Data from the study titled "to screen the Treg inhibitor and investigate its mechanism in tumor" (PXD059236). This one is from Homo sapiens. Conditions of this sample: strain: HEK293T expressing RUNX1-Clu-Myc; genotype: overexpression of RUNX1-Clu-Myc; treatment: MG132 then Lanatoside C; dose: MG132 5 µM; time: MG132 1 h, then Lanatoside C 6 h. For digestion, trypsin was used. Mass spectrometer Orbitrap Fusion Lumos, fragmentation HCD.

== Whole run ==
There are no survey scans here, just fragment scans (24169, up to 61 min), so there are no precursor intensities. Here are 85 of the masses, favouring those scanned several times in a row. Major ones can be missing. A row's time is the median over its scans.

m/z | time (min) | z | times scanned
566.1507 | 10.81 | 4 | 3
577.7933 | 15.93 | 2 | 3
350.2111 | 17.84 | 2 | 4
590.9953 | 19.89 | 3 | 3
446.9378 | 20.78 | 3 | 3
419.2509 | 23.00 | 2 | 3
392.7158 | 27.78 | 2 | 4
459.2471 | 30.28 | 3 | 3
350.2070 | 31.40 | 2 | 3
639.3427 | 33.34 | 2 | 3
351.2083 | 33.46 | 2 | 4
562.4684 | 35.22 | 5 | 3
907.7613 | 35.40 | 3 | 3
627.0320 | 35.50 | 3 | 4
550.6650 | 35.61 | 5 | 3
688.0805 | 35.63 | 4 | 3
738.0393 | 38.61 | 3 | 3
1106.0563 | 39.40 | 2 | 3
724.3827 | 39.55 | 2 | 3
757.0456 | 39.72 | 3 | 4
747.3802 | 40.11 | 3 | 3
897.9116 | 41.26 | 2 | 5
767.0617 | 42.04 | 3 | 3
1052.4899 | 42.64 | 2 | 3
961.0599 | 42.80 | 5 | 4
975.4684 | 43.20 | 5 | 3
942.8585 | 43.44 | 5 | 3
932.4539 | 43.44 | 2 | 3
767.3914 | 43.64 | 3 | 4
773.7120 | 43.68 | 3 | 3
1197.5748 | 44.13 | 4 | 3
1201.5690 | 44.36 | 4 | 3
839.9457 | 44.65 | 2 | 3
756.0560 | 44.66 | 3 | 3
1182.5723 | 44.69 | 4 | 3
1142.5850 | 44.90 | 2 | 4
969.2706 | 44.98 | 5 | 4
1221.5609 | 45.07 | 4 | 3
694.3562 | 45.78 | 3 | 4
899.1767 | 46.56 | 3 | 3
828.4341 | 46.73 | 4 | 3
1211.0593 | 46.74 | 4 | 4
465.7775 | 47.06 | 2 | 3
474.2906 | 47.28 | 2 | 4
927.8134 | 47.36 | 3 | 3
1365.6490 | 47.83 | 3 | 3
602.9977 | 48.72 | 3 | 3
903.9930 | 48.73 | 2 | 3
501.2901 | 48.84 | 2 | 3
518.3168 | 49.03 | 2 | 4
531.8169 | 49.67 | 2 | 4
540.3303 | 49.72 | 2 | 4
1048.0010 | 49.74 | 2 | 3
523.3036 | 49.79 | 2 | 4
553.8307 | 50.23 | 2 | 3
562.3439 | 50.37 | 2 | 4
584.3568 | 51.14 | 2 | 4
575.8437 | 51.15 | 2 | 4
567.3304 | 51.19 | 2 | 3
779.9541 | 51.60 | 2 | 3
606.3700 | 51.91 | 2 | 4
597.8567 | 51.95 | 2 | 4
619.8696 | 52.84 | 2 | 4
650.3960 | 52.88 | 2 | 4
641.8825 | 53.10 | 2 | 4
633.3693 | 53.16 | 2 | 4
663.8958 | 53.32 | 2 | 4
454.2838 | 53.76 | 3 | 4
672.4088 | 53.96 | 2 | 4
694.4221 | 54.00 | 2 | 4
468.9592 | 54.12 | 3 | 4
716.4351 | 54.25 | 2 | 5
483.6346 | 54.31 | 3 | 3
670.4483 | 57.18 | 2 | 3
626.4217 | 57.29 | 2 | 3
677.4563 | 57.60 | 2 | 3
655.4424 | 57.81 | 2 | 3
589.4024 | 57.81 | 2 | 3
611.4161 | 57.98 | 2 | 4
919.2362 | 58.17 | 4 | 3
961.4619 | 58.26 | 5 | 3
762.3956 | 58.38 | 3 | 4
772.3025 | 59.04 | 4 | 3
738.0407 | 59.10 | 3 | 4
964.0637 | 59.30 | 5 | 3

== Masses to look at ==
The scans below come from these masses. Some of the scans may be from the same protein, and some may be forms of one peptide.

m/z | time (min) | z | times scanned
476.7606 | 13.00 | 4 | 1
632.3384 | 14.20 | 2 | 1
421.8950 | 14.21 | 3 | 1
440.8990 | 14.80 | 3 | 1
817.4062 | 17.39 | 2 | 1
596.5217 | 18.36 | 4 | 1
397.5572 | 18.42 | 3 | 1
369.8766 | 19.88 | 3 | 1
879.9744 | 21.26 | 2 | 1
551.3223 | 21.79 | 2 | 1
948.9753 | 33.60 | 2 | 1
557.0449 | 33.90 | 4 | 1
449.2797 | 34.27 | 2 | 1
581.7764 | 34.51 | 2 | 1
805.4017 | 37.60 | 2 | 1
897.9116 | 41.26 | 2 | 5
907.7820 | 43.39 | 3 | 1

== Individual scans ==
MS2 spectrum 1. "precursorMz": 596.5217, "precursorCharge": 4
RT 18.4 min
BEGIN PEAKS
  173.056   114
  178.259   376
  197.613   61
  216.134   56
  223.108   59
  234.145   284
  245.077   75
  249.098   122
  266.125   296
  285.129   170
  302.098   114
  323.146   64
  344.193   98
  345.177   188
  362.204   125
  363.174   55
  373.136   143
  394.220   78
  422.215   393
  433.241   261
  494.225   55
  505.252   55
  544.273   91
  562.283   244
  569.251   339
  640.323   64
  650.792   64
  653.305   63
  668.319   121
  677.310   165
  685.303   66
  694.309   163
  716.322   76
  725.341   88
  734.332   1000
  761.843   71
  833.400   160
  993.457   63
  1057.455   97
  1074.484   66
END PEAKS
Peak annotations: y2 (234.145) | y3 (362.204) | y4 (433.241) | y5 (562.283) | y6 (677.310) | y7 (734.332) | y8 (833.400) | b2 (266.125) | b3 (323.146) | b4 (422.215) | b5 (569.251) | b5(2+) (285.129) | b6 (668.319) | b7 (725.341) | b7(2+) (363.174) | b10 (1057.455) | b12(2+) (650.792) | b13(2+) (694.309) | y2-H2O (216.134) | y3-H2O (344.193) | y3-NH3 (345.177) | y5-H2O (544.273) | y7-H2O (716.322) | b2-NH3 (249.098) | b5-CH4SO (505.252) | b10-CH4SO (993.457) | b13-H2O(2+) (685.303) | a4 (394.220) | a6 (640.323) | int(GD) (173.056) | int(DE) (245.077) | int(GDE) (302.098) | int(GDEA) (373.136) | int(KDSY) (494.225)
Call: HQGVM(+15.99)VGM(+15.99)GQKDSYVGDEAQSK
Confidence in the match: 0.99

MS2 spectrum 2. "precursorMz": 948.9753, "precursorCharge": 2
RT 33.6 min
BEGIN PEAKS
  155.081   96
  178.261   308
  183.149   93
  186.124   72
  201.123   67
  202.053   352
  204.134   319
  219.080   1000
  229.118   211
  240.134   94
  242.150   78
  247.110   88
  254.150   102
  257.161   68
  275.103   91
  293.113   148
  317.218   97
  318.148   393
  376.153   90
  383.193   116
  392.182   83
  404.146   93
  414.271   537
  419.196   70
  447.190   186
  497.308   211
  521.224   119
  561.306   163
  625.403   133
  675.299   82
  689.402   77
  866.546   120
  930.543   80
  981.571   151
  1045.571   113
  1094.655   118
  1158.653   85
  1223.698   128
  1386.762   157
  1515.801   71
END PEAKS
Peak annotations: y2 (204.134) | y3 (317.218) | y4 (414.271) | y5 (561.306) | y6 (689.402) | y8 (930.543) | y9 (1045.571) | y10 (1158.653) | b2 (219.080) | b3 (318.148) | b4 (447.190) | y2-H2O (186.124) | y5-CH4SO (497.308) | y6-CH4SO (625.403) | y8-CH4SO (866.546) | y9-CH4SO (981.571) | y10-CH4SO (1094.655) | y11-CH4SO (1223.698) | y12-CH4SO (1386.762) | y13-CH4SO (1515.801) | b2-CH4SO (155.081) | b3-CH4SO (254.150) | b4-CH4SO (383.193) | b6-CH4SO (675.299) | a4 (419.196) | int(VE-CO) (201.123) | int(VE) (229.118) | int(LQ) (242.150) | int(M(+15.99)V) (247.110) | int(QK) (257.161) | int(EY-H2O) (275.103) | int(EY) (293.113) | int(M(+15.99)VE) (376.153) | int(VEY) (392.182) | int(VEYE) (521.224)
Call: AM(+15.99)VEYEIDLQKM(+15.99)PLGK
Confidence in the match: 0.99

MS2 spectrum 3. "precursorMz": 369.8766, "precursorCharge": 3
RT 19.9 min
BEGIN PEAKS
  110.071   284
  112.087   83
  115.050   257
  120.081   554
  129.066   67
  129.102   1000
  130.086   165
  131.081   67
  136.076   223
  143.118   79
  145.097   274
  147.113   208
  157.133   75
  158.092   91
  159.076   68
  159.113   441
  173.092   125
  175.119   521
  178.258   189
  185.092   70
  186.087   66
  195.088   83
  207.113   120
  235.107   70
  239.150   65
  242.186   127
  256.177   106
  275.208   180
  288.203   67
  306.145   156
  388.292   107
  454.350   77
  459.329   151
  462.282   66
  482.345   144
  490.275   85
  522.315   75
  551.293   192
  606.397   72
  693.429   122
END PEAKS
Peak annotations: y1 (147.113) | y2 (275.208) | y3 (388.292) | y4 (459.329) | y5 (606.397) | y6 (693.429) | b2 (115.050) | y1-H2O (129.102) | y1-NH3 (130.086) | int(ASF) (306.145) | imm(F) (120.081)
Call: GGQTASFALKK
Confidence in the match: 0.99

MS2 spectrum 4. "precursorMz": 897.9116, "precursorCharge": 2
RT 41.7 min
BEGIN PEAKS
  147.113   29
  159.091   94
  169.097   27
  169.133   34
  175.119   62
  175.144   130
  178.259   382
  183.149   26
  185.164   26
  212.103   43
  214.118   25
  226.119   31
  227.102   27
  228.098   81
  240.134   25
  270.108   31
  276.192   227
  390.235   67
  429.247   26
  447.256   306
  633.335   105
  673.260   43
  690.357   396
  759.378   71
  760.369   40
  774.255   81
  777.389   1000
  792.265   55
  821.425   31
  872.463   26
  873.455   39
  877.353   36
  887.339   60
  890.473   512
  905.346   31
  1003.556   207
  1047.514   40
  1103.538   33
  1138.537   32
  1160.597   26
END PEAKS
Peak annotations: no assignments
Call: no reliable match

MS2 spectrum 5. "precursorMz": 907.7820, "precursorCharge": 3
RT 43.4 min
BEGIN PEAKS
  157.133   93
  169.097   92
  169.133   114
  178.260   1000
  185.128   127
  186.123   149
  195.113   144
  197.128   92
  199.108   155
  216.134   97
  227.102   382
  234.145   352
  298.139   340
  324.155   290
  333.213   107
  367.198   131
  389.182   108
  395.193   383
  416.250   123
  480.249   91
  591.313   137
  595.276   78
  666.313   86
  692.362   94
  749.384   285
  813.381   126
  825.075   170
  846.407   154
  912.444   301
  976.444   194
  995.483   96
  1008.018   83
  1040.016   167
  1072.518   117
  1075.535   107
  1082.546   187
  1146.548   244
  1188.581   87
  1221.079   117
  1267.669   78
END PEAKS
Peak annotations: y2 (234.145) | y3 (333.213) | y4 (480.249) | y5 (595.276) | y5(2+) (298.139) | y6 (666.313) | y7 (813.381) | y8 (976.444) | y10 (1146.548) | y23(3+) (846.407) | b2 (185.128) | y2-H2O (216.134) | y4-CH4SO (416.250) | y7-CH4SO (749.384) | y8-CH4SO (912.444) | y10-CH4SO (1082.546) | y12-CH4SO (1267.669) | a2 (157.133) | int(PPE) (324.155) | int(APPE) (395.193) | int(PPEAPV) (591.313)
Call: IAPPEAPVTGYM(+15.99)FGKGIYFADM(+15.99)VSK
Confidence in the match: 0.90

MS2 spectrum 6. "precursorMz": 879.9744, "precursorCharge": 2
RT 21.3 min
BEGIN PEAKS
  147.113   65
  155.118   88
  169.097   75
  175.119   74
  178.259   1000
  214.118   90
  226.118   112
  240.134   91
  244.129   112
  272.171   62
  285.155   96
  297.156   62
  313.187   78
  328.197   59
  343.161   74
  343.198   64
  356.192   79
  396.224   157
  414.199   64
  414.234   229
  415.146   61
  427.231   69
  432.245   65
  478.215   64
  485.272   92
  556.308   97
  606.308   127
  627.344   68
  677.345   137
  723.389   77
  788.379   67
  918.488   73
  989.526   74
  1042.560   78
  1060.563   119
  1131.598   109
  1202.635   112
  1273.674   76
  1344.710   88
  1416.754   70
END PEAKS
Peak annotations: no assignments
Call: unidentified
Some peaks fit a peptide that may have been co-isolated: VDKAAAAAAALQAKSDEK (2+, m/z 879.48): y1 (147.113) | b3 (343.198) | b4 (414.234) | y4 (478.215) | b5 (485.272) | b6 (556.308) | y5 (606.308) | b7 (627.344) | y6 (677.345) | y8 (918.488) | y9 (989.526) | y10 (1060.563) | y11 (1131.598) | y12 (1202.635) | y13 (1273.674) | y14 (1344.710)

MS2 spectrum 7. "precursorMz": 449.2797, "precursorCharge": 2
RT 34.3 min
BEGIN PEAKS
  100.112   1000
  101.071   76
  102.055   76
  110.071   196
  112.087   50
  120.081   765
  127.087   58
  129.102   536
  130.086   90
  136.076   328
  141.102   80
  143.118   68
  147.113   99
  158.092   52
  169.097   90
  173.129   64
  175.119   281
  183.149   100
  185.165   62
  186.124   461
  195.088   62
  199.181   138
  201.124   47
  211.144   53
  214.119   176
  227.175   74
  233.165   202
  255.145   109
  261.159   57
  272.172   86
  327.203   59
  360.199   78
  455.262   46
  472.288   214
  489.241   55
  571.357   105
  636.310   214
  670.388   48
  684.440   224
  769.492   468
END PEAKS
Peak annotations: y1 (175.119) | y4 (472.288) | y5 (571.357) | y6 (684.440) | b2 (214.119) | b3 (327.203) | y1-NH3 (158.092) | y4-NH3 (455.262) | a2 (186.124) | imm(R-NH3) (112.087)
Call: NVLVPLSR
Confidence in the match: 0.95

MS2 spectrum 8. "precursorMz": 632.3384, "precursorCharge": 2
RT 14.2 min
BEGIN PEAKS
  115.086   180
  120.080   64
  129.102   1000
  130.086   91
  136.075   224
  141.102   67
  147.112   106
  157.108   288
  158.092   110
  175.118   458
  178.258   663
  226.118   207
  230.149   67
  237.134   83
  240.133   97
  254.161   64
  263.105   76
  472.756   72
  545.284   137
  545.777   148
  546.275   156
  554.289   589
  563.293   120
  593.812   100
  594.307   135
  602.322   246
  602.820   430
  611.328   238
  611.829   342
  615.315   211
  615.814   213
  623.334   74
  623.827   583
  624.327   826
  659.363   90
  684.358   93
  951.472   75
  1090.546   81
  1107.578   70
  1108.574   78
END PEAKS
Peak annotations: y1 (175.118) | y4 (563.293) | y8 (1107.578) | y8(2+) (554.289) | b2 (254.161) | b4 (545.284) | y1-H2O (157.108) | y1-NH3 (158.092) | y8-NH3 (1090.546) | y8-NH3(2+) (545.777) | b2-NH3 (237.134) | b5-NH3 (684.358) | prec-H2O(2+) (623.334) | prec-NH3(2+) (623.827) | imm(Y) (136.075) | y8-NH3(2+) iso1 (546.275) | prec-NH3(2+) iso1 (624.327) | y8 iso1 (1108.574)
Call: RPQYRPQYR
Confidence in the match: 0.99

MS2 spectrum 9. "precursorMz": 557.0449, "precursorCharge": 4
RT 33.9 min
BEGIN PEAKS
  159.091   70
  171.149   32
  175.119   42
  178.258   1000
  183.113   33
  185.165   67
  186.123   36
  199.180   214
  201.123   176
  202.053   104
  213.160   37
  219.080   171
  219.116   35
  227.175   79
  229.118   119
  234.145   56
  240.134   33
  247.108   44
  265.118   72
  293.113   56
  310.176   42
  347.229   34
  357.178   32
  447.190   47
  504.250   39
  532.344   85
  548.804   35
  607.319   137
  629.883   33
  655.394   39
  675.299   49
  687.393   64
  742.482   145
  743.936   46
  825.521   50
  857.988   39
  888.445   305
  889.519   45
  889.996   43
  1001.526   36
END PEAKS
Relative to scan 2, the neutral mass is about 328.21 Da heavier. The peaks in common include that scan's b2 and b4. Moved by the same mass: that scan's y2 to 532.344 (y5 here), y4 to 742.482 (y7 here), y5 to 889.519 (y8 here).
Peak annotations: y2 (234.145) | y3 (347.229) | y5 (532.344) | y7 (742.482) | y8 (889.519) | y11(2+) (629.883) | y12(2+) (687.393) | y13(2+) (743.936) | y15(2+) (889.996) | b2 (219.080) | b4 (447.190) | y8-CH4SO (825.521) | y12-CH4SO(2+) (655.394) | y15-CH4SO(2+) (857.988) | b6-CH4SO (675.299) | int(DLQ) (357.178)
Call: AM(+15.99)VEYEIDLQKM(+15.99)PLGKLSK
Confidence in the match: 0.99

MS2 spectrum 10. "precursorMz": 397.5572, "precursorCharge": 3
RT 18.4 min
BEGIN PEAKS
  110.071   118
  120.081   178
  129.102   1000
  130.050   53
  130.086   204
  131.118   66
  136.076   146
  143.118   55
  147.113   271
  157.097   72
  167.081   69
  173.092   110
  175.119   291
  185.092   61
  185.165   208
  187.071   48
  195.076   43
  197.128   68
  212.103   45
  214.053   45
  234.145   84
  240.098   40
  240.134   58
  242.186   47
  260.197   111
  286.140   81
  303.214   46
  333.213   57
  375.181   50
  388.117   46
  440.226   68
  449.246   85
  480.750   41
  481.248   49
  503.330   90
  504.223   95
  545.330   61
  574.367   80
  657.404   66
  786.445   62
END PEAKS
Peak annotations: y1 (175.119) | y2 (303.214) | y4 (503.330) | y5 (574.367) | y6-CH4SO (657.404) | y7-CH4SO (786.445) | y8-H2O(2+) (480.750) | y8-NH3(2+) (481.248) | a2 (185.165)
Call: VLQEM(+15.99)ASLKR
Confidence in the match: 0.90

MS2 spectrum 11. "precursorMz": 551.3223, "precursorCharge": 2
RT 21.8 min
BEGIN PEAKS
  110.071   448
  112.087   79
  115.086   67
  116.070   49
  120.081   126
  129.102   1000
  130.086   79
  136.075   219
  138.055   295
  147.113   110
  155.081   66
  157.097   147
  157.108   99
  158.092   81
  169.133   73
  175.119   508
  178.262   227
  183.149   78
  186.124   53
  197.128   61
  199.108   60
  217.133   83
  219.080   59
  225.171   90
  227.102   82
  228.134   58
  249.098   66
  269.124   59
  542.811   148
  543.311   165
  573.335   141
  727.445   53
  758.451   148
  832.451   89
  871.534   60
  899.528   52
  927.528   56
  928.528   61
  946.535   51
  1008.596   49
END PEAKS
Peak annotations: y1 (175.119) | y8 (832.451) | b7 (727.445) | b9 (927.528) | y1-H2O (157.108) | y1-NH3 (158.092) | y9-NH3 (928.528) | a9 (899.528) | prec-NH3(2+) (542.811) | imm(R-NH3) (112.087) | prec-NH3(2+) iso1 (543.311)
Call: RISAISVAER
Confidence in the match: 0.90

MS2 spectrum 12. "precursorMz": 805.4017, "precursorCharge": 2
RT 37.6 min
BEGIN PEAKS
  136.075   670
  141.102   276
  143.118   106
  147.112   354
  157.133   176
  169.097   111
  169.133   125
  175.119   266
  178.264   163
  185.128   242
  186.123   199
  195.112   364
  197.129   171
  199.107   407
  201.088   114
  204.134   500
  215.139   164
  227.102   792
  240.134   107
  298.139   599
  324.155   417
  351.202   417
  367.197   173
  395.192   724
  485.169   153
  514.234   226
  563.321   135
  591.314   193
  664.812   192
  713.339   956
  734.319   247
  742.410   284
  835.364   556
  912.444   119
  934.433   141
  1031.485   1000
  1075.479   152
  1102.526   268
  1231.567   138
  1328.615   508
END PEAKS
Peak annotations: y1 (147.112) | y2 (204.134) | y3 (351.202) | y4 (514.234) | y6 (734.319) | y7 (835.364) | y8 (934.433) | y9 (1031.485) | y10 (1102.526) | y11 (1231.567) | y12 (1328.615) | y12(2+) (664.812) | y13(2+) (713.339) | b2 (185.128) | y2-H2O (186.123) | a2 (157.133) | int(AP-CO) (141.102) | int(AP) (169.097) | int(PV-CO) (169.133) | int(PP) (195.112) | int(PV) (197.129) | int(PE-CO) (199.107) | int(EA) (201.088) | int(PE) (227.102) | int(PEA) (298.139) | int(PPE) (324.155) | int(APPE) (395.192) | int(TGYM(+31.99)) (485.169) | int(PPEAPV) (591.314) | imm(Y) (136.075)
Call: IAPPEAPVTGYM(+31.99)FGK
Confidence in the match: 0.90

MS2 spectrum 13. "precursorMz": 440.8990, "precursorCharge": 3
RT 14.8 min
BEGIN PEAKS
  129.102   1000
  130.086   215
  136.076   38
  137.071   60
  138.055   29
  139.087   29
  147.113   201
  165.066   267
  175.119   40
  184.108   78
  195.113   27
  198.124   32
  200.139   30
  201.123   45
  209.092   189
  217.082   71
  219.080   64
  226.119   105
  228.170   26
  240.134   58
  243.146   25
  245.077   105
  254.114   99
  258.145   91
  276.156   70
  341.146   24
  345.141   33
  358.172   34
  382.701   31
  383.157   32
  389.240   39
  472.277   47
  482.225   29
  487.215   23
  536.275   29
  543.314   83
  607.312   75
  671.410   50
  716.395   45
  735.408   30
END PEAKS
Peak annotations: y1 (147.113) | y2 (276.156) | y3 (389.240) | y4 (536.275) | y5 (607.312) | y6 (735.408) | b2 (243.146) | b3 (358.172) | b4 (487.215) | y1-H2O (129.102) | y1-NH3 (130.086) | y2-H2O (258.145) | y4-CH4SO (472.277) | y5-CH4SO (543.314) | y6-CH4SO (671.410) | b2-NH3 (226.119) | b3-NH3 (341.146)
Call: NKDEVKAM(+15.99)IEK
Confidence in the match: 0.99

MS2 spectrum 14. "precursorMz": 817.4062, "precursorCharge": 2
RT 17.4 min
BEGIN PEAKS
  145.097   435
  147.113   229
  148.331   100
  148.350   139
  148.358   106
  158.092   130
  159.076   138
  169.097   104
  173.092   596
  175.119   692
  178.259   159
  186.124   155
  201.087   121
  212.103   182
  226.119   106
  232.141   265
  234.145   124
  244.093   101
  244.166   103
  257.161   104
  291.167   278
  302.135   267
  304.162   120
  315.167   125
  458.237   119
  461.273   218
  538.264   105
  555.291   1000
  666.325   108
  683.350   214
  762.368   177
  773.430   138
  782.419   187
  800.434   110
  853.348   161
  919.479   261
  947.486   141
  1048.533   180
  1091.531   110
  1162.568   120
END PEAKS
Peak annotations: y1 (147.113) | y2 (234.145) | y3 (291.167) | y5 (461.273) | y8 (762.368) | y10 (947.486) | y11 (1048.533) | b2 (173.092) | b3 (302.135) | a2 (145.097) | int(KGQ(+0.98)) (315.167)
Call: TAEAGGVTGKGQ(+0.98)DGIGSK
Confidence in the match: 0.95

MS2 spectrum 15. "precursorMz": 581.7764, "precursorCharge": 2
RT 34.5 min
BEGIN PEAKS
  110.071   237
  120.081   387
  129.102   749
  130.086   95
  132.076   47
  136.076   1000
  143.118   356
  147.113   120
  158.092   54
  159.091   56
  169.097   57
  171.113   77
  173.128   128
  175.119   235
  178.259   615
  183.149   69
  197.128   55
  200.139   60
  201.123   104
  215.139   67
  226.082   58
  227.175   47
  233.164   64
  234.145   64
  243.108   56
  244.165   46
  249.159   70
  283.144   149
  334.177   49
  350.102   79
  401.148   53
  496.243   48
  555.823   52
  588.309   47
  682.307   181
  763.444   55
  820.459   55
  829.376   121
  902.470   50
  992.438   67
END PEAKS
Peak annotations: y1 (147.113) | y2 (234.145) | y4 (496.243) | y6 (682.307) | y7 (829.376) | y8 (992.438) | b2 (171.113) | b3 (334.177) | y1-H2O (129.102) | y1-NH3 (130.086) | a2 (143.118) | int(ADM(+31.99)) (350.102) | imm(F) (120.081) | imm(Y) (136.076)
Call: GIYFADM(+31.99)VSK
Confidence in the match: 0.90

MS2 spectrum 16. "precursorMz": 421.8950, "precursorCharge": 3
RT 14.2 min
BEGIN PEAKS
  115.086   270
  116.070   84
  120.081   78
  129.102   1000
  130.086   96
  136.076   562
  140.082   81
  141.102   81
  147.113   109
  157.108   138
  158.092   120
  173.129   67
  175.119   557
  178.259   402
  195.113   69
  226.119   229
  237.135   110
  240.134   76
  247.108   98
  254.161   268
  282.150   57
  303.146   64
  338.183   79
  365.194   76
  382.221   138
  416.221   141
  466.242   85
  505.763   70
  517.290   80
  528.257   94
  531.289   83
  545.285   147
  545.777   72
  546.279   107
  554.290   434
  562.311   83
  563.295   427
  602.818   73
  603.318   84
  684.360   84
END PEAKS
Same neutral mass as scan 8, at another charge and at about the same time. The peaks in common include that scan's b2, b4, y1, y4 and y8(2+).
Peak annotations: y1 (175.119) | y2 (338.183) | y3 (466.242) | y4 (563.295) | y4(2+) (282.150) | y7(2+) (505.763) | y8(2+) (554.290) | b2 (254.161) | b3 (382.221) | b4 (545.285) | y1-H2O (157.108) | y1-NH3 (158.092) | y8-NH3(2+) (545.777) | b2-NH3 (237.135) | b3-NH3 (365.194) | b4-NH3 (528.257) | b5-NH3 (684.360) | a4 (517.290) | prec-NH3(3+) (416.221) | int(PQ) (226.119) | imm(Y) (136.076)
Call: RPQYRPQYR
Confidence in the match: 0.99

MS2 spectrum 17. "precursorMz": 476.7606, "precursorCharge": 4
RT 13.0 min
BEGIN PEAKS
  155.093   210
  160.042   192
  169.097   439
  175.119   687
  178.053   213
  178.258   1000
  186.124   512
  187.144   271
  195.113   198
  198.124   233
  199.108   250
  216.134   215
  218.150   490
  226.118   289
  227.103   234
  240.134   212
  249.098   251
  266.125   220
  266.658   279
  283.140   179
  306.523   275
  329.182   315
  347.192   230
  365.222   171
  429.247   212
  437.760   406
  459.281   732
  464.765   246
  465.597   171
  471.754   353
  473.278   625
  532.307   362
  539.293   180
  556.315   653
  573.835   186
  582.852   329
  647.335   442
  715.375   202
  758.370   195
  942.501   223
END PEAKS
Peak annotations: y2 (218.150) | y3 (347.192) | y5 (532.307) | y5(2+) (266.658) | y6 (647.335) | b7(2+) (437.760) | b8(2+) (473.278) | b13(2+) (715.375) | y3-H2O (329.182) | y7-NH3 (758.370) | b7-NH3(2+) (429.247) | b8-NH3(2+) (464.765) | b10-H2O(2+) (556.315) | int(PNA) (283.140)
Call: RRPRPPNAPSQDGKEAK
Confidence in the match: 0.90

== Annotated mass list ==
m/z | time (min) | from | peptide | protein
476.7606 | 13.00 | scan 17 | RRPRPPNAPSQDGKEAK | YBX3
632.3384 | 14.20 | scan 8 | RPQYRPQYR | YBX3
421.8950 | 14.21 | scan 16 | RPQYRPQYR | YBX3
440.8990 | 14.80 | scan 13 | NKDEVKAM(+15.99)IEK | PARP1
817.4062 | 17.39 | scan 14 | TAEAGGVTGKGQ(+0.98)DGIGSK | PARP1
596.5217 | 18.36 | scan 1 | HQGVM(+15.99)VGM(+15.99)GQKDSYVGDEAQSK | ACTG1 (or a close relative)
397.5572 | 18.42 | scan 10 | VLQEM(+15.99)ASLKR | DHX57
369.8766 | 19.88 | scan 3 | GGQTASFALKK | GTPBP1
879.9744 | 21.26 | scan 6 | unknown | -
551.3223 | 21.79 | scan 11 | RISAISVAER | DHX57 (or a close relative)
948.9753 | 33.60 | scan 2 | AM(+15.99)VEYEIDLQKM(+15.99)PLGK | PARP1
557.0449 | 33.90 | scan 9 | AM(+15.99)VEYEIDLQKM(+15.99)PLGKLSK | PARP1
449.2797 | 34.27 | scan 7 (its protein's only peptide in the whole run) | NVLVPLSR | ZNF800 (rests on one peptide)
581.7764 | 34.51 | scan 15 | GIYFADM(+31.99)VSK | PARP1
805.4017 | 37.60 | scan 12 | IAPPEAPVTGYM(+31.99)FGK | PARP1
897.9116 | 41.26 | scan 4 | unknown | -
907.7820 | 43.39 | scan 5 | IAPPEAPVTGYM(+15.99)FGKGIYFADM(+15.99)VSK | PARP1

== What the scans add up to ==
- Scans 2, 5, 9, 12, 13, 14 and 15: 7 peptides of Poly [ADP-ribose] polymerase 1 (PARP1, P09874). These scans cover residues 88-105, 404-414, 685-703 and 879-903 of its 1014 residues.
- Scans 8, 16 and 17: 2 peptides of Y-box-binding protein 3 (YBX3, P16989). These scans cover residues 225-233 and 337-353 of its 372 residues.
- Scans 10 and 11: 2 peptides of Putative ATP-dependent RNA helicase DHX57 (DHX57, Q6P158). These scans cover residues 603-612 and 1155-1164 of its 1386 residues. 1 of the peptides could also come from a close relative.